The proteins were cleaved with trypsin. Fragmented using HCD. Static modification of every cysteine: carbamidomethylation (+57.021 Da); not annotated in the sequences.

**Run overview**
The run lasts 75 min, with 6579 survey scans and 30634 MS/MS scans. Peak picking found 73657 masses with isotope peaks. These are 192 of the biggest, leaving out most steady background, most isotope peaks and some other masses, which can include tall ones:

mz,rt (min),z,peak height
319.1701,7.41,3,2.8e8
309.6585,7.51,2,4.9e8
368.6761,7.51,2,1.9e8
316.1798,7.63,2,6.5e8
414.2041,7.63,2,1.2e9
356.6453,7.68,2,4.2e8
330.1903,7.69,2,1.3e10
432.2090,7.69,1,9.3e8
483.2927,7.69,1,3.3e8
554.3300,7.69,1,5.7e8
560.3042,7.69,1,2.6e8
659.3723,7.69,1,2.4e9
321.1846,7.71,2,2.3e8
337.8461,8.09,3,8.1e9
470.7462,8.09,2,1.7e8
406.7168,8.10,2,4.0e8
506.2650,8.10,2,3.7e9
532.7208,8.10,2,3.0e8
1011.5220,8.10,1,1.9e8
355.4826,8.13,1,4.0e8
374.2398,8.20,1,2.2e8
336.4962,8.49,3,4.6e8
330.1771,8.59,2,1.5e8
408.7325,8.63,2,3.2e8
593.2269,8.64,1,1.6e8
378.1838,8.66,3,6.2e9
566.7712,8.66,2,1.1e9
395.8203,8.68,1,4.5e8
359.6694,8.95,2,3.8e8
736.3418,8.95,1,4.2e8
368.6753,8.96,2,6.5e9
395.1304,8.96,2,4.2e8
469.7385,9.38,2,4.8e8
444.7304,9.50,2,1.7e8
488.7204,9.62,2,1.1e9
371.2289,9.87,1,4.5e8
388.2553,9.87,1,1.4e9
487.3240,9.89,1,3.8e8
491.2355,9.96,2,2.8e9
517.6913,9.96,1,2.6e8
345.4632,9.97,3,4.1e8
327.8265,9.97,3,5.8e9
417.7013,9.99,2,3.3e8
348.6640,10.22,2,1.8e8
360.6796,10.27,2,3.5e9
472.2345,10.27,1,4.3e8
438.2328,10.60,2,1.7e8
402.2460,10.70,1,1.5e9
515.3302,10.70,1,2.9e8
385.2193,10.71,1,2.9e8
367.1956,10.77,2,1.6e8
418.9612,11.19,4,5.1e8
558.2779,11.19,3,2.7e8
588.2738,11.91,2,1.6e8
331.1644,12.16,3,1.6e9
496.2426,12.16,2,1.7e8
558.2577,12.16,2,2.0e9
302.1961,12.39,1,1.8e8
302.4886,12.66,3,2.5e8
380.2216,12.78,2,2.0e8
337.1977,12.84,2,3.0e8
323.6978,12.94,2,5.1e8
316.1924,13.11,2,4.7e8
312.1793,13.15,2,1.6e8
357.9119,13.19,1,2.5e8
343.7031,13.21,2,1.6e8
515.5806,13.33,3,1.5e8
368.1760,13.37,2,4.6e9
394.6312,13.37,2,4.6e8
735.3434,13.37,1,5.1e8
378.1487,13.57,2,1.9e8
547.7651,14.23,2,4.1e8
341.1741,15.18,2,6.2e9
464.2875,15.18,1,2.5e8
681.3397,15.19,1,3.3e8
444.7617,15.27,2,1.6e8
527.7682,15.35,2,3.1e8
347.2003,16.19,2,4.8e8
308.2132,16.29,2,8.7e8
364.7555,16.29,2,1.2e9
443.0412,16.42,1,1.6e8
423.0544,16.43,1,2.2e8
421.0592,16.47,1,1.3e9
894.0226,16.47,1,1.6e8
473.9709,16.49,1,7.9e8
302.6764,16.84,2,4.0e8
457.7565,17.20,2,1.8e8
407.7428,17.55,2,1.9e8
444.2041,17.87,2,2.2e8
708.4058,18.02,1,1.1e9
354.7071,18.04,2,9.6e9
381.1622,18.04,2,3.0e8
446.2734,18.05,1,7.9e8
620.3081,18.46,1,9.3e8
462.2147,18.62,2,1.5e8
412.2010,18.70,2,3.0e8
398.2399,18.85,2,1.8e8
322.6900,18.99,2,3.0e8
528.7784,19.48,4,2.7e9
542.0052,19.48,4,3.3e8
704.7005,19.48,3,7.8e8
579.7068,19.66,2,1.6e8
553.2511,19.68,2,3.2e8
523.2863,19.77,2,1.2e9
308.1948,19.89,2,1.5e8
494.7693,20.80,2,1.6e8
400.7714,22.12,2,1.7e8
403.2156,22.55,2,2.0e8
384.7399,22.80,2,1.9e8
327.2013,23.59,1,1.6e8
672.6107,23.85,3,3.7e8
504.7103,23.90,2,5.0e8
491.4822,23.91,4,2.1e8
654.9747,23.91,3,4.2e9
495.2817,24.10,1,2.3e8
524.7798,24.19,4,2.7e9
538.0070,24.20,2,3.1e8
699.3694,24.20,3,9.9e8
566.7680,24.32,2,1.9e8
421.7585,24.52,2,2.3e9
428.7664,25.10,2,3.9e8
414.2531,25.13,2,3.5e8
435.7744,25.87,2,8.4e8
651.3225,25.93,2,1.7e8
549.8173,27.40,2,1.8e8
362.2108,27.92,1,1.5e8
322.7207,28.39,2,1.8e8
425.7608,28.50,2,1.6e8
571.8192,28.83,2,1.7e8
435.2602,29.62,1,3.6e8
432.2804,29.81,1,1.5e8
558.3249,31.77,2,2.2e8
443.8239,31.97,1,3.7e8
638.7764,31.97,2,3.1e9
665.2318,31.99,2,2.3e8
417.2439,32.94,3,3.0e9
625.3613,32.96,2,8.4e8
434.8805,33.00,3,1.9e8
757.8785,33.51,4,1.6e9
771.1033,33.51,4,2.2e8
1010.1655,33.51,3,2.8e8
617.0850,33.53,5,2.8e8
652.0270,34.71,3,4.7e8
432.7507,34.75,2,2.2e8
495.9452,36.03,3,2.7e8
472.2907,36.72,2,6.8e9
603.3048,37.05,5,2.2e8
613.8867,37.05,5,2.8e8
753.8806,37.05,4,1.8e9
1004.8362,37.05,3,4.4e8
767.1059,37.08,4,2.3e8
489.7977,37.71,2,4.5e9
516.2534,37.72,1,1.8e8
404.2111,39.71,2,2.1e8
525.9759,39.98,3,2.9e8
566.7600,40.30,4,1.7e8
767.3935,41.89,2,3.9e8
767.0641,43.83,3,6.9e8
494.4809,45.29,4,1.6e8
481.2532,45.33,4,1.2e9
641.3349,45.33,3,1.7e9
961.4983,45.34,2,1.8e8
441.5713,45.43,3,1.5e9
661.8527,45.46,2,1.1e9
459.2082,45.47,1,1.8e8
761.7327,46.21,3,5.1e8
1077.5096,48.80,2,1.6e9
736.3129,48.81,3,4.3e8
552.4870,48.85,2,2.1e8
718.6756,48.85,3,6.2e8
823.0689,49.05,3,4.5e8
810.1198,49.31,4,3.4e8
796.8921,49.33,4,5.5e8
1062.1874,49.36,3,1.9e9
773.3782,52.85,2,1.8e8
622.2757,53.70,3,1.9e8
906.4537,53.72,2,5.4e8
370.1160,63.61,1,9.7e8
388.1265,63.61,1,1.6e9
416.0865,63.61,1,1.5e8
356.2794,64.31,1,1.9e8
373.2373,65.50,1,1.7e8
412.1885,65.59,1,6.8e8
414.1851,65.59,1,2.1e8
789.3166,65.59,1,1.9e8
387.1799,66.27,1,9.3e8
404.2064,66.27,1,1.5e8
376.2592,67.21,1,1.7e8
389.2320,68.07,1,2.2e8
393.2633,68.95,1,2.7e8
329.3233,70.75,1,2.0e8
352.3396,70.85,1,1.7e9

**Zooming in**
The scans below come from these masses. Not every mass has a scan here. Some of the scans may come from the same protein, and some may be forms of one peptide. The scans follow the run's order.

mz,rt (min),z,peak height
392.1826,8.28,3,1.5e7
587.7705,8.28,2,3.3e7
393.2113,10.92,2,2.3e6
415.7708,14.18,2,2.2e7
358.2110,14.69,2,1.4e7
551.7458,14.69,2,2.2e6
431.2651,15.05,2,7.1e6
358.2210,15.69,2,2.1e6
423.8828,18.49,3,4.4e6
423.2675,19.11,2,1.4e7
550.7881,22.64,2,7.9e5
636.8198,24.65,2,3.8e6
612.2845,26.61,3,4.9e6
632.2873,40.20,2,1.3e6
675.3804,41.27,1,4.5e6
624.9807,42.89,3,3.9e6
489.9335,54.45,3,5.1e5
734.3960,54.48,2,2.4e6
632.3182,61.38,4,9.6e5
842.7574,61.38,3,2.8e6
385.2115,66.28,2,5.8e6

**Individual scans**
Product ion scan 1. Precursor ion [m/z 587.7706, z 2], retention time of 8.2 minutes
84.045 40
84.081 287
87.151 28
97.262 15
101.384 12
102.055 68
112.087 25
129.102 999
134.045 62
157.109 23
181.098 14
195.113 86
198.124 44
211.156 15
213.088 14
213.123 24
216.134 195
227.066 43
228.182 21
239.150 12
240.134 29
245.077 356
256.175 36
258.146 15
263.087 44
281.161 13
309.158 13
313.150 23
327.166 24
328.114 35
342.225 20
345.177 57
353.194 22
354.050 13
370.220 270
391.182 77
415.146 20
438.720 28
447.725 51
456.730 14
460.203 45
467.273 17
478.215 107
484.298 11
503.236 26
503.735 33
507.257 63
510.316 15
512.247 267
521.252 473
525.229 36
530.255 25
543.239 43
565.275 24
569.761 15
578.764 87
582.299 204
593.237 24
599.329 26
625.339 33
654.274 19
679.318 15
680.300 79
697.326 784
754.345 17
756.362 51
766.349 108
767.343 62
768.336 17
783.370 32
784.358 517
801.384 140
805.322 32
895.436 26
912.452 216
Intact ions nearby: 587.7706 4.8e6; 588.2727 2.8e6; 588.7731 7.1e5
Putative IDs: {"RVNPDDSKED": "confident"}
Fragment annotation: 134.045 y1 | 263.087 y2 | 391.182 y3 | 478.215 y4 | 593.237 y5 | 805.322 y7 | 256.175 b2 | 370.220 b3 | 467.273 b4 | 582.299 b5 | 697.326 b6 | 784.358 b7 | 912.452 b8 | 456.730 b8++ | 521.252 b9++ | 245.077 y2-H2O | 460.203 y4-H2O | 239.150 b2-NH3 | 353.194 b3-NH3 | 565.275 b5-NH3 | 679.318 b6-H2O | 680.300 b6-NH3 | 766.349 b7-H2O | 447.725 b8-H2O++ | 512.247 b9-H2O++ | 228.182 a2 | 342.225 a3 | 756.362 a7 | 578.764 precursor-H2O++ | 198.124 int(SK-H2O) | 213.088 int(PD) | 216.134 int(SK) | 240.134 int(KE-H2O) | 258.146 int(KE) | 327.166 int(SKE-H2O) | 328.114 int(PDD) | 345.177 int(SKE) | 415.146 int(PDDS) | 543.239 int(PDDSK) | 84.045 imm E-H2O | 84.081 imm K-NH3 | 102.055 imm E | 112.087 imm R-NH3

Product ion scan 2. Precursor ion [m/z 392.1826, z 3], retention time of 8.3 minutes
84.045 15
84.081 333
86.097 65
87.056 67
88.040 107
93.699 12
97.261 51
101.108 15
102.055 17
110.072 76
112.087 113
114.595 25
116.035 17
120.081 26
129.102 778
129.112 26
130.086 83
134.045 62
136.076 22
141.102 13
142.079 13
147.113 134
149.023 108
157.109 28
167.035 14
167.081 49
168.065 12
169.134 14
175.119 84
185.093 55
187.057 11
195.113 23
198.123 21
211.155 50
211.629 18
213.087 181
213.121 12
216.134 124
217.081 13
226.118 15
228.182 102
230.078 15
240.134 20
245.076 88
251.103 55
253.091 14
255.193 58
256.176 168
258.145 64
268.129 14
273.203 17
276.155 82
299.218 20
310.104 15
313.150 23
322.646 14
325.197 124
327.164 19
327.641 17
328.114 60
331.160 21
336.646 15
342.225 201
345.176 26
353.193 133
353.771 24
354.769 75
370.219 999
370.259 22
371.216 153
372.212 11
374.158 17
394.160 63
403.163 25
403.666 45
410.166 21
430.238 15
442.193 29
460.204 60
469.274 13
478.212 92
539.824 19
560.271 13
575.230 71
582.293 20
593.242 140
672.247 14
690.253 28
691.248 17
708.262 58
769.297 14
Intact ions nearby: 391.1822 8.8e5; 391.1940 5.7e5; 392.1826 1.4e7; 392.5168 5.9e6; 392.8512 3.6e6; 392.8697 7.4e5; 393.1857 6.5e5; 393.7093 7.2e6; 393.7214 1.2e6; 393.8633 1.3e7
The same neutral mass as scan 1, in a different charge state and at about the same time. Recurring here: that scan's b2, b3, b5, y1, y4 and y5.
Putative IDs: {"RVNPDDSKED": "confident"}
Fragment annotation: 134.045 y1 | 478.212 y4 | 593.242 y5 | 708.262 y6 | 403.163 y7++ | 256.176 b2 | 370.219 b3 | 582.293 b5 | 116.035 y1-H2O | 245.076 y2-H2O | 374.158 y3-NH3 | 460.204 y4-H2O | 575.230 y5-H2O | 690.253 y6-H2O | 691.248 y6-NH3 | 394.160 y7-H2O++ | 120.081 b2-NH3++ | 353.193 b3-NH3 | 129.112 a1 | 228.182 a2 | 342.225 a3 | 313.150 int(DSK-H2O) | 327.164 int(SKE-H2O) | 328.114 int(PDD) | 331.160 int(DSK) | 345.176 int(SKE) | 84.045 imm E-H2O | 84.081 imm K-NH3 | 87.056 imm N | 88.040 imm D | 101.108 imm K | 102.055 imm E | 112.087 imm R-NH3

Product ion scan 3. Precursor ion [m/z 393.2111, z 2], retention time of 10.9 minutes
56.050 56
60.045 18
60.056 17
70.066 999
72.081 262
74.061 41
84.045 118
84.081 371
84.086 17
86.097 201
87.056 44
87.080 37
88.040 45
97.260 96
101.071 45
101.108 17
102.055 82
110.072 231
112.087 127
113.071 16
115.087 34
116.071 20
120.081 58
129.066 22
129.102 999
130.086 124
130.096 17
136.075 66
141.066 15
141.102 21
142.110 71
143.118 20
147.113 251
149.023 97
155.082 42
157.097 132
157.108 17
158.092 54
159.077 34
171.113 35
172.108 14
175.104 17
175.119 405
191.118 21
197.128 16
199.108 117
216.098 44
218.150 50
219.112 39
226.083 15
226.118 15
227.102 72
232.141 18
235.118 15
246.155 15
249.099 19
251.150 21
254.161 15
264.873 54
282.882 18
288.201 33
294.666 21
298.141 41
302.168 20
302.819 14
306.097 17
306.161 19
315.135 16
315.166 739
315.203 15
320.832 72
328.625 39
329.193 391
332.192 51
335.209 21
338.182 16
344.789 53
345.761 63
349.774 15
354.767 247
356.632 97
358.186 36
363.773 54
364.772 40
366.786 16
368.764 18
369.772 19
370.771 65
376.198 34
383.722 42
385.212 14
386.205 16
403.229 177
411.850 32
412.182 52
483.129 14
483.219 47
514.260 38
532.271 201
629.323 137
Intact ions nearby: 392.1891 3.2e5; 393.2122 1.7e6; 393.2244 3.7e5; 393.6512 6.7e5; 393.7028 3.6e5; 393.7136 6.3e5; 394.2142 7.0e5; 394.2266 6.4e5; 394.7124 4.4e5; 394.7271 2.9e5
Putative IDs: {"GVPEANAK": "confident"}
Fragment annotation: 147.113 y1 | 218.150 y2 | 332.192 y3 | 403.229 y4 | 532.271 y5 | 629.323 y6 | 315.166 y6++ | 157.097 b2 | 130.086 y1-NH3 | 386.205 y4-NH3 | 514.260 y5-H2O | 306.161 y6-H2O++ | 129.102 a2 | 197.128 int(VP) | 199.108 int(PE-CO) | 227.102 int(PE) | 298.141 int(PEA) | 412.182 int(PEAN) | 483.219 int(PEANA) | 70.066 imm P | 72.081 imm V | 84.045 imm E-H2O | 84.081 imm K-NH3 | 87.056 imm N | 101.108 imm K | 102.055 imm E

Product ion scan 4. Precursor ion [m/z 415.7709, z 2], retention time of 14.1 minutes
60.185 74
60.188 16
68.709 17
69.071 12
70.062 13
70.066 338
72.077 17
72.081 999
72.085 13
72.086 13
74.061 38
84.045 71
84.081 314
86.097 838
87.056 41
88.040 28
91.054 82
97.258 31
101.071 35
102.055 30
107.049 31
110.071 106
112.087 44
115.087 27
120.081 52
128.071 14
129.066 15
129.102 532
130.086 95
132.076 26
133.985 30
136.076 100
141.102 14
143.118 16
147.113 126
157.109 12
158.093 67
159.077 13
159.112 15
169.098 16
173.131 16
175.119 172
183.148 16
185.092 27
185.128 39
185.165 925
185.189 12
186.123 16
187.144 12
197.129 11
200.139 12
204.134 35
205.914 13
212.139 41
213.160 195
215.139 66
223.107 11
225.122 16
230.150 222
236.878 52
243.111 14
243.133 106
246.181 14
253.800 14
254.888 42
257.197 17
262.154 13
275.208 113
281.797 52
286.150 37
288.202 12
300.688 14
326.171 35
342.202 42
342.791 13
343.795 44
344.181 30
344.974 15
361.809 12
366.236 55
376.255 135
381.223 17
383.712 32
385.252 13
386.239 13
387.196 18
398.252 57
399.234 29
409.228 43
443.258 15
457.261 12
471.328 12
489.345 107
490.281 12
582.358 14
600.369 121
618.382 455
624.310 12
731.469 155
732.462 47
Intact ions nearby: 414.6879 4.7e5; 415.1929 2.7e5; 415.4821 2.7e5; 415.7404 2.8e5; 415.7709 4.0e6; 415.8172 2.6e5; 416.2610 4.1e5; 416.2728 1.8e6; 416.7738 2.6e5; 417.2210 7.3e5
Putative IDs: {"VIELTKK": "confident"}
Fragment annotation: 147.113 y1 | 275.208 y2 | 376.255 y3 | 618.382 y5 | 731.469 y6 | 366.236 y6++ | 213.160 b2 | 342.202 b3 | 129.102 y1-H2O | 130.086 y1-NH3 | 257.197 y2-H2O | 471.328 y4-H2O | 600.369 y5-H2O | 300.688 y5-H2O++ | 185.165 a2 | 187.144 int(LT-CO) | 197.129 int(LT-H2O) | 212.139 int(TK-H2O) | 215.139 int(LT) | 225.122 int(IE-H2O) | 230.150 int(TK) | 243.133 int(IE) | 326.171 int(ELT-H2O) | 344.181 int(ELT) | 72.081 imm V | 74.061 imm T | 84.045 imm E-H2O | 84.081 imm K-NH3 | 86.097 imm L/I | 102.055 imm E

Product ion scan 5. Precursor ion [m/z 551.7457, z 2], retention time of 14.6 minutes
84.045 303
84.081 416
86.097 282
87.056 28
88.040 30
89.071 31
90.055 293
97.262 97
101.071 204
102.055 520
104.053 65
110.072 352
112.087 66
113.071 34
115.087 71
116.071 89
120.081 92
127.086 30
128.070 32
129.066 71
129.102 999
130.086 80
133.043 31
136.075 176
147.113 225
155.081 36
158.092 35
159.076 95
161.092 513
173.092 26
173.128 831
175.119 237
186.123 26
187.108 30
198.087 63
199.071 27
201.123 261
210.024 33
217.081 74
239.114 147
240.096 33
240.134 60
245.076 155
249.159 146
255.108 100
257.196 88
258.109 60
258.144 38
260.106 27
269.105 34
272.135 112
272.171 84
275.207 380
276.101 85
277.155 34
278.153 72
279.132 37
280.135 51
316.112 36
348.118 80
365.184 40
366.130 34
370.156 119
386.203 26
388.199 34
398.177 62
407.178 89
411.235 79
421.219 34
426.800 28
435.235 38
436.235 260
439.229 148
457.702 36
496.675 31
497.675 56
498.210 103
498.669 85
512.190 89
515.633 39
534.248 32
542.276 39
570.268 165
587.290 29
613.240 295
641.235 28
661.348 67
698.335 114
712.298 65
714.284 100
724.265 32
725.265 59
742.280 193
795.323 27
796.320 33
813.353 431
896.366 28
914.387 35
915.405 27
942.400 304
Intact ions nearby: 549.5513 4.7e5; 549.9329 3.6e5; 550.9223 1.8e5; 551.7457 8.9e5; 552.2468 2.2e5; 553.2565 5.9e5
Putative IDs: {"TVTHMQDEAA": "confident"}
Fragment annotation: 90.055 y1 | 161.092 y2 | 201.123 b2 | 439.229 b4 | 570.268 b5 | 813.353 b7 | 407.178 b7++ | 942.400 b8 | 421.219 b4-H2O | 796.320 b7-NH3 | 398.177 b7-H2O++ | 498.210 b9-H2O++ | 173.128 a2 | 411.235 a4 | 542.276 a5 | 316.112 int(DEA) | 370.156 int(THM) | 512.190 int(HMQD) | 84.045 imm E-H2O | 88.040 imm D | 101.071 imm Q | 102.055 imm E | 104.053 imm M | 110.072 imm H

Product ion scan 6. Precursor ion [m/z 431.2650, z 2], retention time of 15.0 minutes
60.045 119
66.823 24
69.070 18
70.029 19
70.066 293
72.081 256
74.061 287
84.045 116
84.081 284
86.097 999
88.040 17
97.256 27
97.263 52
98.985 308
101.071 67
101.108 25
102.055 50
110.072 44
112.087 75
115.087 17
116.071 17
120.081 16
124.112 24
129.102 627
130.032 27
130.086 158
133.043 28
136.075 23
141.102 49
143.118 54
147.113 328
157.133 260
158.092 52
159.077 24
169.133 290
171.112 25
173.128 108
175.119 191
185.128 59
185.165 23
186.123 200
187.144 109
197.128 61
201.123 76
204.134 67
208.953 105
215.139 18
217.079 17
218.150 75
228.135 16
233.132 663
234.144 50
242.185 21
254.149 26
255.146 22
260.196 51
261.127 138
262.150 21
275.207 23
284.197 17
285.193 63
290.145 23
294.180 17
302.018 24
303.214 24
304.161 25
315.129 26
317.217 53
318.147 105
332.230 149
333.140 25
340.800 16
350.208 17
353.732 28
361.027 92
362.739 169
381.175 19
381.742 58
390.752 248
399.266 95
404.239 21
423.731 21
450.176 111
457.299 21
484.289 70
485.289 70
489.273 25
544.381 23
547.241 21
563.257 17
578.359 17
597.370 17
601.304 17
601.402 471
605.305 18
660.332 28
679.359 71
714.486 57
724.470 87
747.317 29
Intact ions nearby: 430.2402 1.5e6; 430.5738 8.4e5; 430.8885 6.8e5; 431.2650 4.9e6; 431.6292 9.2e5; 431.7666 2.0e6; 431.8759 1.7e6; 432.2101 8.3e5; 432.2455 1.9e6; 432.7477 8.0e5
Putative IDs: {"M(ox)IGLVGKK": "confident"}
Fragment annotation: 147.113 y1 | 275.207 y2 | 332.230 y3 | 544.381 y5 | 601.402 y6 | 714.486 y7 | 261.127 b2 | 318.147 b3 | 129.102 y1-H2O | 130.086 y1-NH3 | 197.128 b2-CH4SO | 254.149 b3-CH4SO | 233.132 a2 | 399.266 precursor-CH4SO++ | 284.197 int(IGL) | 285.193 int(VGK) | 72.081 imm V | 84.081 imm K-NH3 | 86.097 imm L/I | 101.108 imm K

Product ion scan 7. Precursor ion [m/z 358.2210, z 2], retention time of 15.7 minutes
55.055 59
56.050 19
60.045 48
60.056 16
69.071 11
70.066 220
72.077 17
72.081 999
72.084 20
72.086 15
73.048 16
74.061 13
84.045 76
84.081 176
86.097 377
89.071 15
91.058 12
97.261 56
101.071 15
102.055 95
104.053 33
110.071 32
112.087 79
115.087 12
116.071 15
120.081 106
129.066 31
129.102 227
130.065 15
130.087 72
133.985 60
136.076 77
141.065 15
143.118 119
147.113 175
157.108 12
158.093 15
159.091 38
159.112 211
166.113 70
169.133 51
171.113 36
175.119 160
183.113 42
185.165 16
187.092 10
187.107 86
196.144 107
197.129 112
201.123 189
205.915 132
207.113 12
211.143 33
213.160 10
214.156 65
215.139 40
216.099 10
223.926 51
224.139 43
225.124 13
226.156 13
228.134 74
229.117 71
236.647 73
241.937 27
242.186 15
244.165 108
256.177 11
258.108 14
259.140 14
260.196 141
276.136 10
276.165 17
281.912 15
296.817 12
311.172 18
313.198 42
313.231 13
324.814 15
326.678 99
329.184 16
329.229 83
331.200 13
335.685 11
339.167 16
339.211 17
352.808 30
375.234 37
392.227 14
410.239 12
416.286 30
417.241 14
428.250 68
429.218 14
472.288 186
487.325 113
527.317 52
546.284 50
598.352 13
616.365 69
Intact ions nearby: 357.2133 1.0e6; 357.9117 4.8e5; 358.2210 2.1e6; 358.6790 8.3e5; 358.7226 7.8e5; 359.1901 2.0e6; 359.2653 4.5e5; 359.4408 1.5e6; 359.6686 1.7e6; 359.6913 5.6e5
Putative IDs: {"VEAGVIK": "fairly confident"}
Fragment annotation: 147.113 y1 | 260.196 y2 | 416.286 y4 | 487.325 y5 | 244.165 y5++ | 616.365 y6 | 229.117 b2 | 129.102 y1-H2O | 130.087 y1-NH3 | 242.186 y2-H2O | 598.352 y6-H2O | 339.167 b4-H2O | 201.123 a2 | 228.134 int(AGV) | 258.108 int(EAG) | 72.081 imm V | 84.045 imm E-H2O | 84.081 imm K-NH3 | 86.097 imm L/I | 102.055 imm E

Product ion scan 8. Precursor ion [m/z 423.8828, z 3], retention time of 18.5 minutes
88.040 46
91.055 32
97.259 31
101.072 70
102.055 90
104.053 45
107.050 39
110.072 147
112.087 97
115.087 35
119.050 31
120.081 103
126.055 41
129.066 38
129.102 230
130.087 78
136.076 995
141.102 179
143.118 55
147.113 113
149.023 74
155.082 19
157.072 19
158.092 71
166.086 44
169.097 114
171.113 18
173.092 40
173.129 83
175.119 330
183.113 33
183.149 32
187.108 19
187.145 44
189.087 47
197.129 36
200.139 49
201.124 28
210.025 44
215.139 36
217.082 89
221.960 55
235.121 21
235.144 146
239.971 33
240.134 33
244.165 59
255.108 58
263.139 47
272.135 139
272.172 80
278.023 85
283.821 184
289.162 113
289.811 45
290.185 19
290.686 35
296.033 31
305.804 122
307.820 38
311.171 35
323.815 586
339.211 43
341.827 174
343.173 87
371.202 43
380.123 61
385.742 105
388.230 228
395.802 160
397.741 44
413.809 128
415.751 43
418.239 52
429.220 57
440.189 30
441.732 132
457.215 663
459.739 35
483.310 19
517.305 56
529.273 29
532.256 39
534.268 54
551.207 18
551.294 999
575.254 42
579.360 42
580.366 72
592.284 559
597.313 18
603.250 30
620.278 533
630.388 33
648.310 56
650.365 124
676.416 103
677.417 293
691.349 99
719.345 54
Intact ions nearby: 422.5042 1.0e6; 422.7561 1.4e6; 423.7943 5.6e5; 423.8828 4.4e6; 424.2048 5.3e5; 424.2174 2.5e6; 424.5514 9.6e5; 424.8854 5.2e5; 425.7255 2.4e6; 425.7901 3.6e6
Putative IDs: {"RGENYVYVNR": "confident"}
Fragment annotation: 175.119 y1 | 289.162 y2 | 388.230 y3 | 551.294 y4 | 650.365 y5 | 343.173 b3 | 457.215 b4 | 620.278 b5 | 719.345 b6 | 158.092 y1-NH3 | 272.135 y2-NH3 | 371.202 y3-NH3 | 534.268 y4-NH3 | 440.189 b4-NH3 | 603.250 b5-NH3 | 429.220 a4 | 592.284 a5 | 691.349 a6 | 235.144 int(YV-CO) | 263.139 int(YV) | 102.055 imm E | 112.087 imm R-NH3 | 136.076 imm Y

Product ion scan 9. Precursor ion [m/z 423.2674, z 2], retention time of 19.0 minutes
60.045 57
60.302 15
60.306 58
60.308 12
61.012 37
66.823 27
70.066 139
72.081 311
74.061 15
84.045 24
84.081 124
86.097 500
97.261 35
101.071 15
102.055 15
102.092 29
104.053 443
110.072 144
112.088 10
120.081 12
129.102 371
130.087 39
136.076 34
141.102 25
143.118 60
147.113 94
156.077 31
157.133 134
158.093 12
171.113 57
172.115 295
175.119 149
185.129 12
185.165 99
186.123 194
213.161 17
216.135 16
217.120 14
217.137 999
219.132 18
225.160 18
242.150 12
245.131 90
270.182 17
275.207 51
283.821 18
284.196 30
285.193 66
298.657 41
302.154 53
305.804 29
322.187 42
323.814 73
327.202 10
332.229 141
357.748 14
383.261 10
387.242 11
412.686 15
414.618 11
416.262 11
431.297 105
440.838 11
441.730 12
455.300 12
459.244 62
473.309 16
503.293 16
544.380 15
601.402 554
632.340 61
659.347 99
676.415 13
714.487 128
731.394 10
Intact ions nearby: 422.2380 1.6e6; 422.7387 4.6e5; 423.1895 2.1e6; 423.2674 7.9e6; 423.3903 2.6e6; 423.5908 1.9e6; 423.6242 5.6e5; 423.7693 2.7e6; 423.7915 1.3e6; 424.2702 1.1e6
Compared with scan 6, this peptide measures about 16.00 Da lighter. Shared peaks include that scan's y1, y2, y3, y5, y6 and y7. Shifted by that mass: scan 6's b2 to 245.131, b3 to 302.154.
Putative IDs: {"MIGLVGKK": "confident"}
Fragment annotation: 147.113 y1 | 275.207 y2 | 332.229 y3 | 431.297 y4 | 544.380 y5 | 601.402 y6 | 714.487 y7 | 357.748 y7++ | 245.131 b2 | 302.154 b3 | 129.102 y1-H2O | 130.087 y1-NH3 | 217.137 a2 | 143.118 int(IG-CO) | 171.113 int(IG) | 185.165 int(LV-CO) | 186.123 int(GK) | 213.161 int(LV) | 270.182 int(GLV) | 284.196 int(IGL) | 285.193 int(VGK) | 327.202 int(GLVG) | 72.081 imm V | 84.081 imm K-NH3 | 86.097 imm L/I | 104.053 imm M

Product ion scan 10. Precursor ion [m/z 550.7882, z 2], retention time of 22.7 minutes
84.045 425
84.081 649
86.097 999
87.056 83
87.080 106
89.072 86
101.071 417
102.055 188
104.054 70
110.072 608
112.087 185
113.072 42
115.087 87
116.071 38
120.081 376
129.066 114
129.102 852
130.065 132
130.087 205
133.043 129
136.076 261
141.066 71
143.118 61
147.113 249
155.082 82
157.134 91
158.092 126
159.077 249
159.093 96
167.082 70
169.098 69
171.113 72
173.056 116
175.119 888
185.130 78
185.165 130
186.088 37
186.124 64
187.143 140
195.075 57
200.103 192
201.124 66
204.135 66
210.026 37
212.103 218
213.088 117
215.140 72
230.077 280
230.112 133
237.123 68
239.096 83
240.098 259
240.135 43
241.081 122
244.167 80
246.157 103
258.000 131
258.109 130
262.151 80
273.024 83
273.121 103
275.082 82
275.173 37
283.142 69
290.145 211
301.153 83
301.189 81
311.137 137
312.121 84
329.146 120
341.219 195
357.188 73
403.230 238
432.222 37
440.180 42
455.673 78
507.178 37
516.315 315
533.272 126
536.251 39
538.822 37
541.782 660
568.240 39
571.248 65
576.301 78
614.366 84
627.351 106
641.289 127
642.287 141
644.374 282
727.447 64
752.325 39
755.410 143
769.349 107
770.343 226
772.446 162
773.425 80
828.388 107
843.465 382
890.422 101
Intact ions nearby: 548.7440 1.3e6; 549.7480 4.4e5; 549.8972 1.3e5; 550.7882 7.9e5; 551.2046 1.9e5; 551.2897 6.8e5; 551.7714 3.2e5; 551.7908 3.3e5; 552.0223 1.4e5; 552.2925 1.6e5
Putative IDs: {"QEAQQLLDR": "confident"}
Fragment annotation: 175.119 y1 | 290.145 y2 | 403.230 y3 | 516.315 y4 | 644.374 y5 | 843.465 y7 | 258.109 b2 | 329.146 b3 | 158.092 y1-NH3 | 273.121 y2-NH3 | 627.351 y5-NH3 | 755.410 y6-NH3 | 240.098 b2-H2O | 241.081 b2-NH3 | 311.137 b3-H2O | 312.121 b3-NH3 | 440.180 b4-NH3 | 568.240 b5-NH3 | 101.071 a1 | 230.112 a2 | 301.153 a3 | 541.782 precursor-H2O++ | 84.045 imm E-H2O | 86.097 imm L/I | 102.055 imm E | 112.087 imm R-NH3

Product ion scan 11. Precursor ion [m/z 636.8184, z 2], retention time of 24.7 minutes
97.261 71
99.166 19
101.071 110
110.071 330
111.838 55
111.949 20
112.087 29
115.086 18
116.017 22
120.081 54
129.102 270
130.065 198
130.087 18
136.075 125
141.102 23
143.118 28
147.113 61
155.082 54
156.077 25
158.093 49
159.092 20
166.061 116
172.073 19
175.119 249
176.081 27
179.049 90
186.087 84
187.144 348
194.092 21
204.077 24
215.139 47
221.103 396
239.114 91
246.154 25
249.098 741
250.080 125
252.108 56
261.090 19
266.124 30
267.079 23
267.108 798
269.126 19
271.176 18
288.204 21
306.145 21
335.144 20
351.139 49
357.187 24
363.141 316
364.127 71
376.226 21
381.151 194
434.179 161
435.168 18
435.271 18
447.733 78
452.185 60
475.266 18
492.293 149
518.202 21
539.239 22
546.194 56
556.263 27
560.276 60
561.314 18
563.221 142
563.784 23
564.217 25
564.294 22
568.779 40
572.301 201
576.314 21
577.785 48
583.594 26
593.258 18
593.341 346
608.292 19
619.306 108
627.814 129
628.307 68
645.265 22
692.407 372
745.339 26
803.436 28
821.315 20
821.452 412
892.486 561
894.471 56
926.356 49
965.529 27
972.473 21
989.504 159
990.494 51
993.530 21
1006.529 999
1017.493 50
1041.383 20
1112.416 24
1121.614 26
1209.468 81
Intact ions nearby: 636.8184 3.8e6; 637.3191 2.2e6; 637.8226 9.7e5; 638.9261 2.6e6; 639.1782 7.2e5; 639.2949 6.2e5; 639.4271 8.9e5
Putative IDs: no peptide assigned

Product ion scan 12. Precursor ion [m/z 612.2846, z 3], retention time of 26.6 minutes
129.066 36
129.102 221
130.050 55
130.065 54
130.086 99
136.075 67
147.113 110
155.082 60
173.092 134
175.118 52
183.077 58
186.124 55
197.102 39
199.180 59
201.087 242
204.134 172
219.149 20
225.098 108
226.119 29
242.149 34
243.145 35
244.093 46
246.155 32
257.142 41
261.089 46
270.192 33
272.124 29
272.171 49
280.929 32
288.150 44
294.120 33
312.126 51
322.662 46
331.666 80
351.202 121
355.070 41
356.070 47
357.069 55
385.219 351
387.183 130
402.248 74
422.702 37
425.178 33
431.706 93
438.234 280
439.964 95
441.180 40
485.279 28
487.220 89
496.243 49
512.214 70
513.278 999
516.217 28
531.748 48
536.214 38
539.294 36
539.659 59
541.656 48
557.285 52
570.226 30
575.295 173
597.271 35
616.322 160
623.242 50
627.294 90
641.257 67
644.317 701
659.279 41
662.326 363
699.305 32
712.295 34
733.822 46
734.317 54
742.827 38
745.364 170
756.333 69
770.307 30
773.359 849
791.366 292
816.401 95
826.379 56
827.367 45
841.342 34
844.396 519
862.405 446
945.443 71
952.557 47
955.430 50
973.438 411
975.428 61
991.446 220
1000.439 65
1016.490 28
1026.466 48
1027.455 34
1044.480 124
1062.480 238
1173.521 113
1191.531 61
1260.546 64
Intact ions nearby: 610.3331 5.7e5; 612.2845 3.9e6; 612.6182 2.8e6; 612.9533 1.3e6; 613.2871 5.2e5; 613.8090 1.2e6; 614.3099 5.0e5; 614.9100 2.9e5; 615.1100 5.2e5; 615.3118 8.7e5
Putative IDs: no reliable match

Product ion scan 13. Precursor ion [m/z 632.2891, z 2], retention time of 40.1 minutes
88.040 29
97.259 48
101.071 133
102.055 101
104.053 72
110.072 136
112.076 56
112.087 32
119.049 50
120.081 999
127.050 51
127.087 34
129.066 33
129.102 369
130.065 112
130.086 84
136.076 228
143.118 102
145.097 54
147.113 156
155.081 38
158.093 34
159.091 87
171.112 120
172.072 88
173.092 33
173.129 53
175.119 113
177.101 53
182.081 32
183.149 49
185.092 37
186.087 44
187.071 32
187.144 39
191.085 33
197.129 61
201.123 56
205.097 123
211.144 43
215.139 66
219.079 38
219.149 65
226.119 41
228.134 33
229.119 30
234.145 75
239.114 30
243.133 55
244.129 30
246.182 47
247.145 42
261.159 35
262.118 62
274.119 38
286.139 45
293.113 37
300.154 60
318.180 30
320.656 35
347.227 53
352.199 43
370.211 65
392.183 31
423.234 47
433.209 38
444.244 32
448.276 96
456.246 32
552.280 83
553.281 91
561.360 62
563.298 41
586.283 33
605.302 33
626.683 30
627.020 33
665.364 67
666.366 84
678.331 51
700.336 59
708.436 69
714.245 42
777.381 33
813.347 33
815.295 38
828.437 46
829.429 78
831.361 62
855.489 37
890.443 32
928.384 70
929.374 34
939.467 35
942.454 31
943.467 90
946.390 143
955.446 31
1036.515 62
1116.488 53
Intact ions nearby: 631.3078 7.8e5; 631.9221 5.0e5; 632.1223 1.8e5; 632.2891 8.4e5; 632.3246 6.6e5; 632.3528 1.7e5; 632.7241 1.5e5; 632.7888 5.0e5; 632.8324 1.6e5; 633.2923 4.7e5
Putative IDs: {"FGIDMNTDHTL": "confident"}
Fragment annotation: 370.211 y3 | 586.283 y5 | 700.336 y6 | 831.361 y7 | 946.390 y8 | 1116.488 y10 | 205.097 b2 | 318.180 b3 | 433.209 b4 | 215.139 y2-H2O | 352.199 y3-H2O | 813.347 y7-H2O | 928.384 y8-H2O | 929.374 y8-NH3 | 177.101 a2 | 286.139 int(GID) | 88.040 imm D | 104.053 imm M | 110.072 imm H | 120.081 imm F

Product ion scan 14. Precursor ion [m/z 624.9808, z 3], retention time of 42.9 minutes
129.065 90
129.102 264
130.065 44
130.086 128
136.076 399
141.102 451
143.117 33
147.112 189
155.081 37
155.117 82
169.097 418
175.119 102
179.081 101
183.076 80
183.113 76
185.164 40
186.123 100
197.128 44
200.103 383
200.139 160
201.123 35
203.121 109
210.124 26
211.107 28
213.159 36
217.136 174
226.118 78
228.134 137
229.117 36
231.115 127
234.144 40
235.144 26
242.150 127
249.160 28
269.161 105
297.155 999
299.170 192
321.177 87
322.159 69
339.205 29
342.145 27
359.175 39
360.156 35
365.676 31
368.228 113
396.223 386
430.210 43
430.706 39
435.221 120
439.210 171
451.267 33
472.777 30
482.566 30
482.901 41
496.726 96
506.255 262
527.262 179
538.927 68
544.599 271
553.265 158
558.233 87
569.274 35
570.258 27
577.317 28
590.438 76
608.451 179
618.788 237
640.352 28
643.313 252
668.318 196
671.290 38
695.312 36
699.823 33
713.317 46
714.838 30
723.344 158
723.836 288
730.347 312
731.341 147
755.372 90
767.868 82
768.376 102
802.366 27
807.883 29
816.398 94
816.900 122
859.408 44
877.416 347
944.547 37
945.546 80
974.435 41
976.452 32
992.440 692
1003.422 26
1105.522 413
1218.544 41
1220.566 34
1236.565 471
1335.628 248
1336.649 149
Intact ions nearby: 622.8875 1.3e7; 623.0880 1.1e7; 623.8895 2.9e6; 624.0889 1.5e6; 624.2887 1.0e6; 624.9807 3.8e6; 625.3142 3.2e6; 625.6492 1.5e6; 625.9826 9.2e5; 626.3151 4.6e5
Putative IDs: {"AGLAPQVMIDFSHANSSK": "confident"}
Fragment annotation: 147.112 y1 | 234.144 y2 | 321.177 y3 | 435.221 y4 | 506.255 y5 | 643.313 y6 | 322.159 y6++ | 730.347 y7 | 365.676 y7++ | 877.416 y8 | 439.210 y8++ | 992.440 y9 | 496.726 y9++ | 1105.522 y10 | 553.265 y10++ | 1236.565 y11 | 618.788 y11++ | 1335.628 y12 | 668.318 y12++ | 816.398 y15++ | 544.599 y15+++ | 129.065 b2 | 242.150 b3 | 129.102 y1-H2O | 130.086 y1-NH3 | 713.317 y7-NH3 | 859.408 y8-H2O | 430.210 y8-H2O++ | 974.435 y9-H2O | 1218.544 y11-H2O | 723.344 y13-H2O++ | 723.836 y13-NH3++ | 807.883 y15-NH3++ | 767.868 b15-H2O++ | 768.376 b15-NH3++ | 141.102 int(AP-CO) | 169.097 int(AP) | 200.139 int(QV-CO) | 201.123 int(ID-CO) | 203.121 int(VM-CO) | 226.118 int(PQ) | 228.134 int(QV) | 229.117 int(ID) | 231.115 int(VM) | 297.155 int(APQ) | 359.175 int(QVM) | 360.156 int(MID) | 396.223 int(APQV) | 816.900 y15++ isotope

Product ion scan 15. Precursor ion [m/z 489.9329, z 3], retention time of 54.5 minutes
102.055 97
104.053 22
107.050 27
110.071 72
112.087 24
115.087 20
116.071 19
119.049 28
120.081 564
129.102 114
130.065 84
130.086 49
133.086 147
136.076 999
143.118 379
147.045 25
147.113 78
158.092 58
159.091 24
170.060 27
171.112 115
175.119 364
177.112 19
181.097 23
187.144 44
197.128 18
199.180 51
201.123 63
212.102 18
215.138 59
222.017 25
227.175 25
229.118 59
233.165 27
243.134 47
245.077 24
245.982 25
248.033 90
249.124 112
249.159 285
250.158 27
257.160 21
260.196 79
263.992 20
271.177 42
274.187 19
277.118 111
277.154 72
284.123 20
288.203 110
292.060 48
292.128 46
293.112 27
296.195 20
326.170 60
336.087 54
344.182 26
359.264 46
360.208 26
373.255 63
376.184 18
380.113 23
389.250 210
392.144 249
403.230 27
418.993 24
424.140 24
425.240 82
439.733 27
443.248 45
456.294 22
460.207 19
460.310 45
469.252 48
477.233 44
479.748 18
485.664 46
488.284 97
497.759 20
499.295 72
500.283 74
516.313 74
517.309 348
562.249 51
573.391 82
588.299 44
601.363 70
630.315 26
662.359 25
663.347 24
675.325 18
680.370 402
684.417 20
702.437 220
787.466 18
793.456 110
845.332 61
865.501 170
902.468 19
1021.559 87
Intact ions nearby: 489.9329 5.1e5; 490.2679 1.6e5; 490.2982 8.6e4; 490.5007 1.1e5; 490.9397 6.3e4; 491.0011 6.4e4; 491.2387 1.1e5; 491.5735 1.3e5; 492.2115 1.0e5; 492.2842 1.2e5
Putative IDs: {"AVFEDLLYQTIR": "confident"}
Fragment annotation: 175.119 y1 | 288.203 y2 | 389.250 y3 | 517.309 y4 | 680.370 y5 | 793.456 y6 | 1021.559 y8 | 171.112 b2 | 562.249 b5 | 158.092 y1-NH3 | 271.177 y2-NH3 | 499.295 y4-H2O | 500.283 y4-NH3 | 662.359 y5-H2O | 663.347 y5-NH3 | 143.118 a2 | 187.144 int(TI-CO) | 197.128 int(TI-H2O) | 199.180 int(LL-CO) | 201.123 int(DL-CO) | 215.138 int(TI) | 227.175 int(LL) | 229.118 int(DL) | 245.077 int(ED) | 249.124 int(FE-CO) | 249.159 int(LY-CO) | 277.118 int(FE) | 277.154 int(LY) | 292.128 int(YQ) | 376.184 int(VFE) | 392.144 int(FED) | 102.055 imm E | 112.087 imm R-NH3 | 120.081 imm F | 136.076 imm Y

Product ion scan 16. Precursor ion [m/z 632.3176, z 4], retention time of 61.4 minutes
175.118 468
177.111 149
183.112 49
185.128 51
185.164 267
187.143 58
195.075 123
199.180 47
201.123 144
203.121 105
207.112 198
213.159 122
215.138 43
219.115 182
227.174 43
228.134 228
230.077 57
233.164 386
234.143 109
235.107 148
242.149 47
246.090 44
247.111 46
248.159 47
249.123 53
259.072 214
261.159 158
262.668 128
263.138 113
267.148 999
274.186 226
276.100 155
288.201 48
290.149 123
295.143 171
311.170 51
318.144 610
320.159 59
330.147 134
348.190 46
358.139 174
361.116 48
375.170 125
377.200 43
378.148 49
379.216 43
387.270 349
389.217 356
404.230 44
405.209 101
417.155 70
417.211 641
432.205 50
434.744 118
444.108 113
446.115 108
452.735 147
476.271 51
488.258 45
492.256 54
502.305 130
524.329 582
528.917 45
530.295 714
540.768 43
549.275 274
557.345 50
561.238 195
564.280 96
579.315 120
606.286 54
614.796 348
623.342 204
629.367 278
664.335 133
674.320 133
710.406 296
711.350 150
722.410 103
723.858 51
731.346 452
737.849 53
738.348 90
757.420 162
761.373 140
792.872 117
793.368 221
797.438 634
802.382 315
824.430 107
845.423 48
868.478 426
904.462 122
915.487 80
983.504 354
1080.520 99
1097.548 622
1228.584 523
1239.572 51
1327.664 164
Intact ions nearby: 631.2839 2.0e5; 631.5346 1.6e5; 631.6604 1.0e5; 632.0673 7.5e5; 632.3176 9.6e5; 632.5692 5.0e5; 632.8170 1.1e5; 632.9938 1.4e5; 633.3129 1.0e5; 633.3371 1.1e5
Putative IDs: {"FFPGYVLVQM(ox)VMNDASWHLVR via the M+1 peak": "confident"}
Fragment annotation: 175.118 y1 | 274.186 y2 | 387.270 y3 | 524.329 y4 | 262.668 y4++ | 710.406 y5 | 797.438 y6 | 868.478 y7 | 434.744 y7++ | 983.504 y8 | 492.256 y8++ | 1097.548 y9 | 549.275 y9++ | 1228.584 y10 | 614.796 y10++ | 1327.664 y11 | 664.335 y11++ | 737.849 y12++ | 295.143 b2 | 711.350 b6 | 824.430 b7 | 1080.520 y9-NH3 | 540.768 y9-NH3++ | 606.286 y10-NH3++ | 792.872 y13-H2O++ | 793.368 y13-NH3++ | 267.148 a2 | 185.164 int(VL-CO) | 213.159 int(VL) | 219.115 int(M(ox)V-CO) | 228.134 int(VQ) | 230.077 int(ND) | 246.090 int(MN) | 247.111 int(M(ox)V) | 263.138 int(YV) | 276.100 int(QM(ox)) | 318.144 int(PGY) | 320.159 int(GYV) | 361.116 int(MND) | 375.170 int(VQM(ox)) | 378.148 int(M(ox)VM) | 417.211 int(PGYV) | 530.295 int(PGYVL) | 629.367 int(PGYVLV) | 738.348 y12++ isotope

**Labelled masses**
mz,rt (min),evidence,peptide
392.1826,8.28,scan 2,RVNPDDSKED
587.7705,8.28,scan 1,RVNPDDSKED
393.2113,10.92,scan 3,GVPEANAK
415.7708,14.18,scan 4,VIELTKK
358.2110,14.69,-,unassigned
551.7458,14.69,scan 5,TVTHMQDEAA
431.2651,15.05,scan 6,M(ox)IGLVGKK
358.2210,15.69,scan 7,VEAGVIK
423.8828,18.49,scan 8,RGENYVYVNR
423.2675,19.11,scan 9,MIGLVGKK
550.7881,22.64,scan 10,QEAQQLLDR
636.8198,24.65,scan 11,unassigned
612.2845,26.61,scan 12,unassigned
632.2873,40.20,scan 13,FGIDMNTDHTL
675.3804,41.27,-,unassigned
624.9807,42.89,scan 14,AGLAPQVMIDFSHANSSK
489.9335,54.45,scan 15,AVFEDLLYQTIR
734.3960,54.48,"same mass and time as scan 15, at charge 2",AVFEDLLYQTIR
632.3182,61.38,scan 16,FFPGYVLVQM(ox)VMNDASWHLVR via the M+1 peak
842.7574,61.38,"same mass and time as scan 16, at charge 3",FFPGYVLVQM(ox)VMNDASWHLVR via the M+1 peak
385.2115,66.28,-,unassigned